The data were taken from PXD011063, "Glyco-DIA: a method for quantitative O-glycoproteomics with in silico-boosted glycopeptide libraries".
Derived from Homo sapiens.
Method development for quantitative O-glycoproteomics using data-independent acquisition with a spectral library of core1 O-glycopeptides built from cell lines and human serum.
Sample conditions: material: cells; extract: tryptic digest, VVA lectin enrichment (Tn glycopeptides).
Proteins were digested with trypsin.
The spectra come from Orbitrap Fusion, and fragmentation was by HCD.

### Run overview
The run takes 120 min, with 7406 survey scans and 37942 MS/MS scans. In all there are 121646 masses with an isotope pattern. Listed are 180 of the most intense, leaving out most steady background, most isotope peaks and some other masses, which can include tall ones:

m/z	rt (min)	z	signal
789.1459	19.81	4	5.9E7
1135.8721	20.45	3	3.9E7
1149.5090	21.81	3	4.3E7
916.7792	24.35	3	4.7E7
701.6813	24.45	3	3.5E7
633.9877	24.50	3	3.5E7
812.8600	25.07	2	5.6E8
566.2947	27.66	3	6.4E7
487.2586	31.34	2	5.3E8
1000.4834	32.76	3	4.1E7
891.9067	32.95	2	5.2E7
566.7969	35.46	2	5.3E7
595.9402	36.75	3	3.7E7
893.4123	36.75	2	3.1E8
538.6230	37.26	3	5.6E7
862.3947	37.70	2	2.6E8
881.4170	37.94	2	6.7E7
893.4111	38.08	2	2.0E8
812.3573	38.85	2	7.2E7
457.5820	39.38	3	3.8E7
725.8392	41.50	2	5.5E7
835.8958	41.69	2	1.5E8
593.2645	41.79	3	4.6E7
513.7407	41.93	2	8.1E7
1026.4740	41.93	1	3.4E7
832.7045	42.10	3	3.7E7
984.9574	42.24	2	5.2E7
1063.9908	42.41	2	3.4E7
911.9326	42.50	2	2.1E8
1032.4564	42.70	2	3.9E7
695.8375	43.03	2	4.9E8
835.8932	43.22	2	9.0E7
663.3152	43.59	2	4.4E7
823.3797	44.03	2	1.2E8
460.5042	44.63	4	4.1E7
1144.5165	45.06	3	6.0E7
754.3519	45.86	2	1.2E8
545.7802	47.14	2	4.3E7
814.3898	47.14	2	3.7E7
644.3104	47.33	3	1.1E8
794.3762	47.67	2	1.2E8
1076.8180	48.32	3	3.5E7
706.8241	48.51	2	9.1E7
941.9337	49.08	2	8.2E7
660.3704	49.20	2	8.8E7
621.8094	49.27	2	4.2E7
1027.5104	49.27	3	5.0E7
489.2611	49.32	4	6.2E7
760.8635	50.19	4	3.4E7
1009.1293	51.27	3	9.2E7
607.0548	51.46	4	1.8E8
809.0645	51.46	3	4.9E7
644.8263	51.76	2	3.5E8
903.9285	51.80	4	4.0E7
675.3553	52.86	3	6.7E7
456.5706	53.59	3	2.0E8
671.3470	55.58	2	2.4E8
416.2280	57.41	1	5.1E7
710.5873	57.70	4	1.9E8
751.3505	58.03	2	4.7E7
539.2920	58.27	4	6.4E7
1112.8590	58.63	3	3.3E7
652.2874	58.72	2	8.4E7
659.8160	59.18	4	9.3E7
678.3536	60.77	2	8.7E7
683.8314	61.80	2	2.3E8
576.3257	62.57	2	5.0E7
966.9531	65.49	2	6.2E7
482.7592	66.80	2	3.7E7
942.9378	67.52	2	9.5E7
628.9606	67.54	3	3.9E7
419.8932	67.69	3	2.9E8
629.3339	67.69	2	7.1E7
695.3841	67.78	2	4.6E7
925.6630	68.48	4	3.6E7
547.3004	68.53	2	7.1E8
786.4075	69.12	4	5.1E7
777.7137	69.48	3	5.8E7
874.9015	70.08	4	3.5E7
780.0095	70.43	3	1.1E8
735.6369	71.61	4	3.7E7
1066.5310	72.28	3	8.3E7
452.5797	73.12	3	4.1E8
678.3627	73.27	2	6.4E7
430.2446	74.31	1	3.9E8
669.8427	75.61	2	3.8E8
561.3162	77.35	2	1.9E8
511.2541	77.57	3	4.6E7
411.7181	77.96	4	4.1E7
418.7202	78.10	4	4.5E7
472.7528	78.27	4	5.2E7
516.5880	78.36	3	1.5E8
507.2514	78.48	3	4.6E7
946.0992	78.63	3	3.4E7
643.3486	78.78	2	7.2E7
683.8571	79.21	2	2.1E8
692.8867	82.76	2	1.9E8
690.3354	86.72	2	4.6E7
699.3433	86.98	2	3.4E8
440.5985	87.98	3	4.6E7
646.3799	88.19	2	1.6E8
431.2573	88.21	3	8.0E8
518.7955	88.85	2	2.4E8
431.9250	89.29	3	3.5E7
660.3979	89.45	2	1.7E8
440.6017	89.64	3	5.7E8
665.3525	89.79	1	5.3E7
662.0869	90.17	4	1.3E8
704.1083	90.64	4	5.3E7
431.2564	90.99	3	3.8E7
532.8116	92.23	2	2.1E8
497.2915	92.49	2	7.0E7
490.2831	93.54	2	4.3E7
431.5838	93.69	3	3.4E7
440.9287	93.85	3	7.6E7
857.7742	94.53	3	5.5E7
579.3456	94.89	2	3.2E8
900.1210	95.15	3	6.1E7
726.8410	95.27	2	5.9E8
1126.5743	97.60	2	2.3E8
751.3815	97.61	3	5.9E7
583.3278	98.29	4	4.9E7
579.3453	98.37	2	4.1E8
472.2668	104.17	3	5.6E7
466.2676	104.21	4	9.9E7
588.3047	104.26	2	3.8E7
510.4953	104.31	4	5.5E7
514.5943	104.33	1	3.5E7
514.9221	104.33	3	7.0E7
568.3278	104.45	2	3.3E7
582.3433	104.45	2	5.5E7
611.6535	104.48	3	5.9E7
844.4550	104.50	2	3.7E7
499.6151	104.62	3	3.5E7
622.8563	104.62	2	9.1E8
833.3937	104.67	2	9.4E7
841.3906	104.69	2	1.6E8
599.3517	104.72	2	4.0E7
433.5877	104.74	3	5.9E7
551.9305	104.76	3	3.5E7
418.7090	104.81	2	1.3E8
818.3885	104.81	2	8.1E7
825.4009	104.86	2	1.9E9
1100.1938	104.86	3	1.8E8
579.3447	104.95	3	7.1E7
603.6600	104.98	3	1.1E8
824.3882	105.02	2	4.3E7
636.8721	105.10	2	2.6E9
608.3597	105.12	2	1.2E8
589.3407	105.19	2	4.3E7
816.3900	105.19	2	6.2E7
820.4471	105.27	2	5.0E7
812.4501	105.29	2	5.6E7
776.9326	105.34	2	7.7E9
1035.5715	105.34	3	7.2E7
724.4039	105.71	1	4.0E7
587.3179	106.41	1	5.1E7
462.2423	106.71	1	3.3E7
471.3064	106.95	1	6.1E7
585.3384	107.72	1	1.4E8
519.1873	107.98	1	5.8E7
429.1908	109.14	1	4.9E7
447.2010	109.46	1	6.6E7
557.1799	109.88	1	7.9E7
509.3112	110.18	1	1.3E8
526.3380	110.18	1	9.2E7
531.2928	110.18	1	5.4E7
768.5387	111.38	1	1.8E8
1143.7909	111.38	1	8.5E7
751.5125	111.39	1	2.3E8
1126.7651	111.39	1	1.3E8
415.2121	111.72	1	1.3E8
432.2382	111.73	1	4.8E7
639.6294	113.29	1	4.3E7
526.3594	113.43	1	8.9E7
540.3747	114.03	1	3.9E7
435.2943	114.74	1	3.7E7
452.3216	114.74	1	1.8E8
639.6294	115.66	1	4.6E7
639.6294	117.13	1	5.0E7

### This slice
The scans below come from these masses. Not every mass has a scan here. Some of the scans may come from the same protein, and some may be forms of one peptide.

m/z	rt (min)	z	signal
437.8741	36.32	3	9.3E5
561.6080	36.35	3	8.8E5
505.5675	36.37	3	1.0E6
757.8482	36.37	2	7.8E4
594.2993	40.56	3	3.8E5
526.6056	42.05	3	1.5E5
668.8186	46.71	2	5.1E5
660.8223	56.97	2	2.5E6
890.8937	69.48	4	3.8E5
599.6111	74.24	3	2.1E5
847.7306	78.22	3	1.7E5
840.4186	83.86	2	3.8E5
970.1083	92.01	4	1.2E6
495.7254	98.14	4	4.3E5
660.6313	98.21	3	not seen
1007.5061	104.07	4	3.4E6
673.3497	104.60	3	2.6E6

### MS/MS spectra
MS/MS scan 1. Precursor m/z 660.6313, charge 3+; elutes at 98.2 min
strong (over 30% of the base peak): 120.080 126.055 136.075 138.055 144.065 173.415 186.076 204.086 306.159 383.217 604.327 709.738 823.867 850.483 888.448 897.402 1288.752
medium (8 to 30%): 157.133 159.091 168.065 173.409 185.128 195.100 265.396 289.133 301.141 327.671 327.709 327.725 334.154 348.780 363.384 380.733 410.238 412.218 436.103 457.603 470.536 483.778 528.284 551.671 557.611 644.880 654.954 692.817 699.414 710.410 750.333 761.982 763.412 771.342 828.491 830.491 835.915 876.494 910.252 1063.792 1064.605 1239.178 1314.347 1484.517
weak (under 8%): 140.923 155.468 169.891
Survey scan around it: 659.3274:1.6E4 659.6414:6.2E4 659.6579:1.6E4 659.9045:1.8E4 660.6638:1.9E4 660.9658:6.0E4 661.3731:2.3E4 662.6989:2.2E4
Match: WFFDSSGGNGHALEHYR
Certainty: probable
Lower-ranked matches: none close
Source protein: Ubiquitin carboxyl-terminal hydrolase 13 (USP13, Q92995)
Peaks accounted for: immonium F 120.080, immonium Y 136.075, immonium W 159.091, a2 306.159, b2 334.154, prec-NH3^3+ 654.954, y13^2+ 692.817, y14^2+ 750.333, y15^2+ 823.867, y16^2+ 897.402

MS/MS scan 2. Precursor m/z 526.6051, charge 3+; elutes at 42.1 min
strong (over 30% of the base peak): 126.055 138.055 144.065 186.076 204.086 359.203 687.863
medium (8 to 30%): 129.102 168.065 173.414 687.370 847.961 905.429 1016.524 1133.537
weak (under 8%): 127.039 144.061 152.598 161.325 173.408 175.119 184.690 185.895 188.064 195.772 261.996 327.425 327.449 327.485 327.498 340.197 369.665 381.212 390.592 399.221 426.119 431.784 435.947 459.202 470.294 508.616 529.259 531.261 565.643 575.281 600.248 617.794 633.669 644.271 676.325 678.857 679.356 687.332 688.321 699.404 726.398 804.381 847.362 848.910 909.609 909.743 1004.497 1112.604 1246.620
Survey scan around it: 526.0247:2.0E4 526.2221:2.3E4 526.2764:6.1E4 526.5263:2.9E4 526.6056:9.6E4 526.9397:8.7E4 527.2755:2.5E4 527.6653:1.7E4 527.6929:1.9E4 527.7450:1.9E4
Match: KLEVTQTTDPSR, carrying O-linked sugar of composition HexNAc1 (+203.079 Da) at an undetermined site
Certainty: probable
Lower-ranked matches: none close
Source protein: Isoform 6 of Seizure 6-like protein 2 (SEZ6L2, Q6UXD5-6) (or a close relative)
Peaks accounted for: HexNAc fragment 138.055, HexNAc fragment 144.065, HexNAc-2H2O 168.065, y1 175.119, HexNAc-H2O 186.076, HexNAc 204.086, y3 359.203, b4 470.294, y5 575.281, y6 676.325, Y0^2+ 687.863, b6 699.404, y7 804.381, y8 905.429, y9 1004.497, b9 1016.524, y10 1133.537, y11 1246.620

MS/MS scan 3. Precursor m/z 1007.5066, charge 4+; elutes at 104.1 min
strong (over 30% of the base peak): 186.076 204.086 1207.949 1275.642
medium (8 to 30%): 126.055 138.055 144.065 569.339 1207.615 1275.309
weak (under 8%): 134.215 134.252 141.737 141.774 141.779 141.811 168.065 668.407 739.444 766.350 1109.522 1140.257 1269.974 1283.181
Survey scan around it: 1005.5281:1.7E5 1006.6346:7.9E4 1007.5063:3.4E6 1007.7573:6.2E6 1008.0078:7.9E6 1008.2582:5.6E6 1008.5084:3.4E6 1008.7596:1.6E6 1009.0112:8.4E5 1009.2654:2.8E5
Match: no peptide assigned

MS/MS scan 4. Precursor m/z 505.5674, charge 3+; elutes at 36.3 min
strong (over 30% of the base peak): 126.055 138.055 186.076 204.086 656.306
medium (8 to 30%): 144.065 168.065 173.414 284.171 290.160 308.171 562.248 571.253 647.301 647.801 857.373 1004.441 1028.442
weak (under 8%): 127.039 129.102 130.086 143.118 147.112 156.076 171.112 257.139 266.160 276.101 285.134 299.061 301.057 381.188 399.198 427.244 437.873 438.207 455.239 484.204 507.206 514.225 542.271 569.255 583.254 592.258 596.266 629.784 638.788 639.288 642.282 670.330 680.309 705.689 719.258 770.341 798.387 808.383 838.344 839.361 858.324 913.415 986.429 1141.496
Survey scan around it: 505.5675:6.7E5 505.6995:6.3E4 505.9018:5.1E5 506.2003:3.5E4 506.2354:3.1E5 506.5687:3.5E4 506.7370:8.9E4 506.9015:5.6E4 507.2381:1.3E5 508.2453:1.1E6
Match: GIHFS(+203.08)QQDDHK
Certainty: probable
Lower-ranked matches: none close
Source protein: LysM and putative peptidoglycan-binding domain-containing protein 3 (LYSMD3, Q7Z3D4)
Peaks accounted for: y1-H2O 129.102, y1-NH3 130.086, HexNAc fragment 138.055, a2 143.118, HexNAc fragment 144.065, y1 147.112, HexNAc-2H2O 168.065, b2 171.112, HexNAc-H2O 186.076, HexNAc 204.086, internal HF-CO 257.139, y2-H2O 266.160, y2 284.171, internal HF 285.134, b3-H2O 290.160, b3 308.171, y3-H2O 381.188, y3 399.198, a4 427.244, Y0^3+ 437.873, Y0^3+ M+1 438.207, b4 455.239, y4 514.225, b5 542.271, y9-H2O^2+ 562.248, y9^2+ 571.253, b10^2+ 583.254, y5 642.282, Y0^2+ 656.306, b6 670.330, y6 770.341, b7 798.387, y7-H2O 839.361, y7 857.373, b8 913.415, y8-H2O 986.429, y8 1004.441, b9 1028.442, y9 1141.496

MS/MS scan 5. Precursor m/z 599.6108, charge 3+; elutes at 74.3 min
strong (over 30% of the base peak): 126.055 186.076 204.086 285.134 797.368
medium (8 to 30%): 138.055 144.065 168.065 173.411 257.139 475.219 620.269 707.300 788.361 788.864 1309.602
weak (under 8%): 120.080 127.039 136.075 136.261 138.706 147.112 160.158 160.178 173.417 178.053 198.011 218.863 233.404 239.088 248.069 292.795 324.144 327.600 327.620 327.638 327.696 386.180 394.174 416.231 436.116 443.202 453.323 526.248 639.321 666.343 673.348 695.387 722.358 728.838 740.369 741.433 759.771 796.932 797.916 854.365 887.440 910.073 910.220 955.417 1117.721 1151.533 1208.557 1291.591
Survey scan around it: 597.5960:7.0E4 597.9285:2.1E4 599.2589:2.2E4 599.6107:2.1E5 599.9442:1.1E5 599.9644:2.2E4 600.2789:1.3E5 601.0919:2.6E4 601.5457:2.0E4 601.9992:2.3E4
Match: HFTGPVTFSPEC(+57.02)SK with O-linked sugar of composition HexNAc1 (+203.079 Da) (unlocalised)
Certainty: probable
Lower-ranked matches: none close
Source protein: ALK and LTK ligand 1 (ALKAL1, Q6UXT8)
Peaks accounted for: immonium F 120.080, HexNAc fragment 138.055, HexNAc fragment 144.065, y1 147.112, HexNAc-2H2O 168.065, HexNAc-H2O 186.076, HexNAc 204.086, internal C(+57.02)S 248.069, a2 257.139, b2 285.134, b3 386.180, y3 394.174, b4 443.202, y5 620.269, b6 639.321, y6 707.300, b7-H2O 722.358, y13^2+ 728.838, b7 740.369, Y0^2+ 797.368, y7 854.365, b8 887.440, y8 955.417, y10 1151.533, y11 1208.557, y12-H2O 1291.591, y12 1309.602

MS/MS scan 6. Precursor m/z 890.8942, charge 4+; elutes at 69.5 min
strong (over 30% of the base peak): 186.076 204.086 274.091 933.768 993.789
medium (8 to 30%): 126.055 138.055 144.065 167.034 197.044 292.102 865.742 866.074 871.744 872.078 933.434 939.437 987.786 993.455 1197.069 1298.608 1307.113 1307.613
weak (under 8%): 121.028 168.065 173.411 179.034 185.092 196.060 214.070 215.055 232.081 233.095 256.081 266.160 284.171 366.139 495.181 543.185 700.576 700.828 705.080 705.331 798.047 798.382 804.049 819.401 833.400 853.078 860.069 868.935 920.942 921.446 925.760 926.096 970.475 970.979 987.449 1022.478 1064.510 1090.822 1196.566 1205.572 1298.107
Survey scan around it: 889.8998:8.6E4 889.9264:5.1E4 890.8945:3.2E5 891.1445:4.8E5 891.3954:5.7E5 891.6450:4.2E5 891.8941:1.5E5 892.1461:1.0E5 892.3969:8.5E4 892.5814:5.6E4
Match: not identified

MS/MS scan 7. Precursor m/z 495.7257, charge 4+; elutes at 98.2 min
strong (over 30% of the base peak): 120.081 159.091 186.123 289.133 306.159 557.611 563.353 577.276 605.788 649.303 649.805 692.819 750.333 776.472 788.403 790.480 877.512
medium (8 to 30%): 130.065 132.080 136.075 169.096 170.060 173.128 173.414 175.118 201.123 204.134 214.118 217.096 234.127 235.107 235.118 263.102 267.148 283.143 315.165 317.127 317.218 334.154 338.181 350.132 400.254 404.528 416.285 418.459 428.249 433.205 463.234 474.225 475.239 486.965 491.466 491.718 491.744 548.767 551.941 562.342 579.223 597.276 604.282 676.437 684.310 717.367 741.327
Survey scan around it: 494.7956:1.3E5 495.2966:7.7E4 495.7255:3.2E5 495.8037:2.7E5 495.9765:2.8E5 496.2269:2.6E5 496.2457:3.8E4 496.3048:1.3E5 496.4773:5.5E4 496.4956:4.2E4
Same neutral mass as scan 1, in a different charge state and at about the same time. Shared peaks include scan 1's b2, y13^2+ and y14^2+.
Match: WFFDSSGGNGHALEHYR
Certainty: secure
Lower-ranked matches: none close
Source protein: Ubiquitin carboxyl-terminal hydrolase 13 (USP13, Q92995)
Peaks accounted for: immonium F 120.081, immonium Y 136.075, immonium W 159.091, y1 175.118, internal FD-CO 235.107, internal FD 263.102, a2 306.159, b2 334.154, y2 338.181, internal FDS 350.132, y12^3+ 433.205, y7^2+ 463.234, y3 475.239, prec-NH3^4+ 491.466, prec-NH3^4+ M+1 491.718, y8^2+ 491.744, y9^2+ 548.767, y10^2+ 577.276, y11-NH3^2+ 597.276, y4 604.282, y11^2+ 605.788, y12^2+ 649.303, y12^2+ M+1 649.805, y13-NH3^2+ 684.310, y13^2+ 692.819, y5 717.367, y14-H2O^2+ 741.327, y14^2+ 750.333, y6 788.403
Probably mixed in: LSNIFVIGK (2+), giving b2 201.123, y2 204.134, b3 315.165, y3 317.218, y4 416.285, b4 428.249, y5 563.353, y6 676.437, y7 790.480, y8 877.512

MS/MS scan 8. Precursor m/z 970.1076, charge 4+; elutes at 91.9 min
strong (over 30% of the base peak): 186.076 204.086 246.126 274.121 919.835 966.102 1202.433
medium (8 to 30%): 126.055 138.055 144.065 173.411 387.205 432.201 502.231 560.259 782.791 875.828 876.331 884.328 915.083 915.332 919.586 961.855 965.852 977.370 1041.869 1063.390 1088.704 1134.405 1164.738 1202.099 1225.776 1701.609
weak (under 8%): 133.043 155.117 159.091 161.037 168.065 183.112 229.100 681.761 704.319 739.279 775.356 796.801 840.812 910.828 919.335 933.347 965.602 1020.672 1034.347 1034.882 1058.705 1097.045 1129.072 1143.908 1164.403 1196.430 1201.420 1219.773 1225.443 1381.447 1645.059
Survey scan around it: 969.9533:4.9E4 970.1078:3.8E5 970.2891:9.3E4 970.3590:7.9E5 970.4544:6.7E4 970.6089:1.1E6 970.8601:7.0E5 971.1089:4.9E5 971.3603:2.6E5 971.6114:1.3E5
Match: C(+57.02)ILDIYHC(+57.02)DGDDDC(+57.02)GDWSDESDC(+57.02)SSHQPC(+57.02)R plus O-linked sugar of composition HexNAc1 (+203.079 Da), site not determined
Certainty: probable
Lower-ranked matches: none close
Source protein: Low-density lipoprotein receptor-related protein 4 (LRP4, O75096)
Peaks accounted for: a1 133.043, HexNAc fragment 138.055, HexNAc fragment 144.065, immonium W 159.091, HexNAc-2H2O 168.065, HexNAc-H2O 186.076, HexNAc 204.086, a2 246.126, b2 274.121, b3 387.205, y3 432.201, b4 502.231, y4 560.259, y11^2+ 681.761, y13^2+ 782.791, b13^2+ 796.801, y14^2+ 875.828, y14^2+ M+1 876.331, Y0^4+ 919.335, Y0^4+ M+1 919.586, Y0^4+ M+2 919.835, y15^2+ 933.347, y16^2+ 961.855, y25^3+ 1020.672, y17^2+ 1041.869, y28^3+ 1134.405, Y0^3+ 1225.443, Y0^3+ M+1 1225.776

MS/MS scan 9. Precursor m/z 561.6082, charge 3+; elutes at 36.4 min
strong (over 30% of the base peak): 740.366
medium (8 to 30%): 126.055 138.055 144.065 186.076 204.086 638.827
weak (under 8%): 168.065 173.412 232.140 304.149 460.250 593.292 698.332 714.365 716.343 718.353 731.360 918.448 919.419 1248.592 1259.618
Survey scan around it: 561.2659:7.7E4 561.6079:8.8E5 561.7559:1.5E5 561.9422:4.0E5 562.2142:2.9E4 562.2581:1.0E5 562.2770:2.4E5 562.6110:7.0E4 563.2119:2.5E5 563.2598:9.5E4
Match: no reliable match

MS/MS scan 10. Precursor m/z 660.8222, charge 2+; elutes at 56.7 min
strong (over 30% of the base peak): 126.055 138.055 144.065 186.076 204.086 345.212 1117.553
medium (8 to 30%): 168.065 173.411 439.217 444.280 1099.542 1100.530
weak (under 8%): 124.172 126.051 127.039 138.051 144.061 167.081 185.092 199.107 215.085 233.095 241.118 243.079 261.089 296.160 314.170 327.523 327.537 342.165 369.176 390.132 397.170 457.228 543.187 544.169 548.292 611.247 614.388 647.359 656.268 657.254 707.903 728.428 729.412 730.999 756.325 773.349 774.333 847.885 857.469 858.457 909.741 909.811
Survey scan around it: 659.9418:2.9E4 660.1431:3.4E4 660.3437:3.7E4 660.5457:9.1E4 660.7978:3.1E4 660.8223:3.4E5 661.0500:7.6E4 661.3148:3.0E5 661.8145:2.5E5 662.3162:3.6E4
Match: EMENGIVPT(+203.08)K
Certainty: probable
Lower-ranked matches: none close
Source protein: LysM and putative peptidoglycan-binding domain-containing protein 3 (LYSMD3, Q7Z3D4)
Peaks accounted for: HexNAc fragment 138.055, HexNAc fragment 144.065, HexNAc-2H2O 168.065, HexNAc-H2O 186.076, internal PT 199.107, HexNAc 204.086, a2 233.095, b2-H2O 243.079, b2 261.089, y3 345.212, b3 390.132, y4 444.280, b5-H2O 543.187, b5-NH3 544.169, y6 614.388, b6-H2O 656.268, b6-NH3 657.254, y7 728.428, b7-NH3 756.325, b7 773.349, y8 857.469, Y0 1117.553

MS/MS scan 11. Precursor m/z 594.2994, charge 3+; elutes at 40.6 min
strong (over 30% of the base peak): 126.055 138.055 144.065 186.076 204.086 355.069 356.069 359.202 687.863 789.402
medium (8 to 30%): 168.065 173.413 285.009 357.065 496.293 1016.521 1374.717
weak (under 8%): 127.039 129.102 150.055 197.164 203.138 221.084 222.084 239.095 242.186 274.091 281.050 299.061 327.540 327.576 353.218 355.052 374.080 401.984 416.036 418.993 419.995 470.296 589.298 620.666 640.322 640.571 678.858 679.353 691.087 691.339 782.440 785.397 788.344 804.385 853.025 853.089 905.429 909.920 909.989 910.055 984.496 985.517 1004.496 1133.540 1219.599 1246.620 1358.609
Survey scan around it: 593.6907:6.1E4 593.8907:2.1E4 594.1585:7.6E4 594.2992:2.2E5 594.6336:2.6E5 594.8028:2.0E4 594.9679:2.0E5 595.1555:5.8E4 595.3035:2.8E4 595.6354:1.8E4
Match: KLEVTQTTDPSR with O-linked sugar of composition HexNAc2 (+406.159 Da) (unlocalised)
Certainty: probable
Lower-ranked matches: none close
Source protein: Isoform 6 of Seizure 6-like protein 2 (SEZ6L2, Q6UXD5-6) (or a close relative)
Peaks accounted for: HexNAc fragment 138.055, HexNAc fragment 144.065, HexNAc-2H2O 168.065, HexNAc-H2O 186.076, HexNAc 204.086, b2 242.186, b3-H2O 353.218, y3 359.202, b4 470.296, Y0^2+ 687.863, b7-H2O 782.440, Y1^2+ 789.402, y7 804.385, y8 905.429, y9 1004.496, b9 1016.521, y10 1133.540, y11 1246.620, Y0 1374.717

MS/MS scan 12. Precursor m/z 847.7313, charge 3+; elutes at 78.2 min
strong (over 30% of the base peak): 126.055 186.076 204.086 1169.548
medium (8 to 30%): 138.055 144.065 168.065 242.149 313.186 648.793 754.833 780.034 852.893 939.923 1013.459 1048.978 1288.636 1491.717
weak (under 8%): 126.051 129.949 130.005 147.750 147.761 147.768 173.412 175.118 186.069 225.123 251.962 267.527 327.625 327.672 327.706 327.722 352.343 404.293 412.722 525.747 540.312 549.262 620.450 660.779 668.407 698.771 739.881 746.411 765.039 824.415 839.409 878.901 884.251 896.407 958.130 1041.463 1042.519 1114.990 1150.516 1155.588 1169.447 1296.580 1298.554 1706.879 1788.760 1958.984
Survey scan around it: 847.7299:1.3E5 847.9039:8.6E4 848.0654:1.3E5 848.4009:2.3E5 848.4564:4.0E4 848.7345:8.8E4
Match: LQAFSSPVPDPYRSEDESSAR plus O-linked sugar of composition HexNAc1 (+203.079 Da), site not determined
Certainty: probable
Lower-ranked matches: none close
Source protein: Heparan-sulfate 6-O-sulfotransferase 2 (HS6ST2, Q96MM7)
Peaks accounted for: HexNAc fragment 138.055, HexNAc fragment 144.065, HexNAc-2H2O 168.065, y1 175.118, HexNAc-H2O 186.076, HexNAc 204.086, b2-NH3 225.123, b2 242.149, b3 313.186, y5 549.262, y11^2+ 648.793, y13^2+ 754.833, Y0^3+ 780.034, y15^2+ 852.893, y16^2+ 896.407, y17^2+ 939.923, y18^2+ 1013.459, b10 1042.519, y19^2+ 1048.978, Y0^2+ 1169.548, y11 1296.580

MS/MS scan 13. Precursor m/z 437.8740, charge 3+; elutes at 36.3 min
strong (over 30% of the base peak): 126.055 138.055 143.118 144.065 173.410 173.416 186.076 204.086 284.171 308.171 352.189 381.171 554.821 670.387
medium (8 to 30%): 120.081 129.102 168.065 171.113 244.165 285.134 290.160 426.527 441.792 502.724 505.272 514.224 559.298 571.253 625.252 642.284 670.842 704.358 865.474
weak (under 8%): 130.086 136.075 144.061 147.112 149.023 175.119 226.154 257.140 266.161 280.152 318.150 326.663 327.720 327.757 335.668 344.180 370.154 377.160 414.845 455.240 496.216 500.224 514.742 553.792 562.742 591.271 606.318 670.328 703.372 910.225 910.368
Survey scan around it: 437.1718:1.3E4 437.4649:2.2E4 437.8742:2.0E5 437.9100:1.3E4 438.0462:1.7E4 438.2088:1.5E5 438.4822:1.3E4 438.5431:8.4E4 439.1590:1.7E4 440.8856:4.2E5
Match: GIHFSQQDDHK
Certainty: secure
Lower-ranked matches: none close
Source protein: LysM and putative peptidoglycan-binding domain-containing protein 3 (LYSMD3, Q7Z3D4)
Peaks accounted for: immonium F 120.081, y1-H2O 129.102, y1-NH3 130.086, a2 143.118, y1 147.112, b2 171.113, y2-H2O 266.161, y2 284.171, b3-H2O 290.160, b3 308.171, b6-H2O^2+ 326.663, b6^2+ 335.668, y6-NH3^2+ 377.160, y9^3+ 381.171, b4 455.240, y4-H2O 496.216, internal HFSQ 500.224, y8^2+ 502.724, y4 514.224, y9-NH3^2+ 562.742, y9^2+ 571.253, y5-NH3 625.252, y5 642.284, b6 670.328

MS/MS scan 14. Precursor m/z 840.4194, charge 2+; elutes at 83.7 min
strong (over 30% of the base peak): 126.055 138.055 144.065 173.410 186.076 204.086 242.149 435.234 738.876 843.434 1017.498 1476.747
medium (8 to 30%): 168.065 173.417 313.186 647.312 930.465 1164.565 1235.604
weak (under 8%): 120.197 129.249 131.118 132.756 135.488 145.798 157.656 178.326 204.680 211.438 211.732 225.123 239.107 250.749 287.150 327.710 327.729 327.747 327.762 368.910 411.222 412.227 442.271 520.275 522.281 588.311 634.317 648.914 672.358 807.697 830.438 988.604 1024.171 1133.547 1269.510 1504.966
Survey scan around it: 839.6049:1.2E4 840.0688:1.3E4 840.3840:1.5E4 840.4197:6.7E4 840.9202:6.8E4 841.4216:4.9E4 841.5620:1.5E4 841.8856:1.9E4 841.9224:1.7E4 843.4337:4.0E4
Match: LQAFSSPVPDPYR, carrying O-linked sugar of composition HexNAc1 (+203.079 Da) at an undetermined site
Certainty: probable
Lower-ranked matches: none close
Source protein: Heparan-sulfate 6-O-sulfotransferase 2 (HS6ST2, Q96MM7)
Peaks accounted for: HexNAc fragment 138.055, HexNAc fragment 144.065, HexNAc-2H2O 168.065, HexNAc-H2O 186.076, HexNAc 204.086, b2-NH3 225.123, b2 242.149, b3 313.186, y3 435.234, b6 634.317, y5 647.312, Y0^2+ 738.876, b8 830.438, y7 843.434, y8 930.465, y9 1017.498, y10 1164.565, y11 1235.604, Y0 1476.747

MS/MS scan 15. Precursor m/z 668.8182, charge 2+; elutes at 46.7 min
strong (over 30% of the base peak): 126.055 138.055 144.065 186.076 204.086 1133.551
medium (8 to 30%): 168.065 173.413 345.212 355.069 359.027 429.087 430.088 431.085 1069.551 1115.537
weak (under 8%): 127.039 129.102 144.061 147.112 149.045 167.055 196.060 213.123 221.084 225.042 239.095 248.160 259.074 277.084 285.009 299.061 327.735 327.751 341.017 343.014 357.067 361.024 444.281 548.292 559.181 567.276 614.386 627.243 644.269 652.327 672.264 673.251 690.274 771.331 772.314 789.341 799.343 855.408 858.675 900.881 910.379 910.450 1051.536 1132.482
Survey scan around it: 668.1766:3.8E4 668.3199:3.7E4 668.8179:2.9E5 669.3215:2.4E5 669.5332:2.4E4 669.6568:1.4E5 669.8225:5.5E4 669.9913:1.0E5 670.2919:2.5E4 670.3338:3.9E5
Match: EM(+15.99)ENGIVPT(+203.08)K
Certainty: probable
Lower-ranked matches: none close
Source protein: LysM and putative peptidoglycan-binding domain-containing protein 3 (LYSMD3, Q7Z3D4)
Peaks accounted for: y1-H2O 129.102, HexNAc fragment 138.055, HexNAc fragment 144.065, y1 147.112, HexNAc-2H2O 168.065, HexNAc-H2O 186.076, HexNAc 204.086, y2 248.160, b2-H2O 259.074, b2 277.084, y3 345.212, y4 444.281, b5-H2O 559.181, Y0^2+ 567.276, y6 614.386, b6-H2O 672.264, b6-NH3 673.251, b6 690.274, b7-H2O 771.331, b7-NH3 772.314, b7 789.341, Y0 1133.551

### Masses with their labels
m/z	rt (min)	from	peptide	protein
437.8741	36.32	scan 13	GIHFSQQDDHK	LYSMD3
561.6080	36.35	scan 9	unknown	-
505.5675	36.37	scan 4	GIHFS(+203.08)QQDDHK	LYSMD3
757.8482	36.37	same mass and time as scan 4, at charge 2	GIHFS(+203.08)QQDDHK	LYSMD3
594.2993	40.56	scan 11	KLEVTQTTDPSR with O-linked sugar of composition HexNAc2 (+406.159 Da); the site is not settled	SEZ6L2 (or a close relative)
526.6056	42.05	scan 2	KLEVTQTTDPSR + O-linked sugar of composition HexNAc1 (+203.079 Da) (site open)	SEZ6L2 (or a close relative)
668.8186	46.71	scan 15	EM(+15.99)ENGIVPT(+203.08)K	LYSMD3
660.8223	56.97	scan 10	EMENGIVPT(+203.08)K	LYSMD3
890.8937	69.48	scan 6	unknown	-
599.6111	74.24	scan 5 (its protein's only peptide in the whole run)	HFTGPVTFSPEC(+57.02)SK, carrying O-linked sugar of composition HexNAc1 (+203.079 Da) at an undetermined site	ALKAL1 (rests on one peptide)
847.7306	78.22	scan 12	LQAFSSPVPDPYRSEDESSAR + O-linked sugar of composition HexNAc1 (+203.079 Da) (site open)	HS6ST2
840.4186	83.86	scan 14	LQAFSSPVPDPYR and O-linked sugar of composition HexNAc1 (+203.079 Da), position not fixed by the fragments	HS6ST2
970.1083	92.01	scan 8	C(+57.02)ILDIYHC(+57.02)DGDDDC(+57.02)GDWSDESDC(+57.02)SSHQPC(+57.02)R plus O-linked sugar of composition HexNAc1 (+203.079 Da), site not determined	LRP4
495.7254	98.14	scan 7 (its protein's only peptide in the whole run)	WFFDSSGGNGHALEHYR	USP13 (rests on one peptide)
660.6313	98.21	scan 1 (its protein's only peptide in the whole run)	WFFDSSGGNGHALEHYR	USP13 (rests on one peptide)
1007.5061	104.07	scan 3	unknown	-
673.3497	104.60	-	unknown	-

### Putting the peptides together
- Scans 4, 10, 13 and 15: 2 peptides of LysM and putative peptidoglycan-binding domain-containing protein 3 (LYSMD3, Q7Z3D4). These scans cover residues 271-291 of its 306 residues.
- Scans 12 and 14: 2 peptides of Heparan-sulfate 6-O-sulfotransferase 2 (HS6ST2, Q96MM7). These scans cover residues 183-203 of its 605 residues.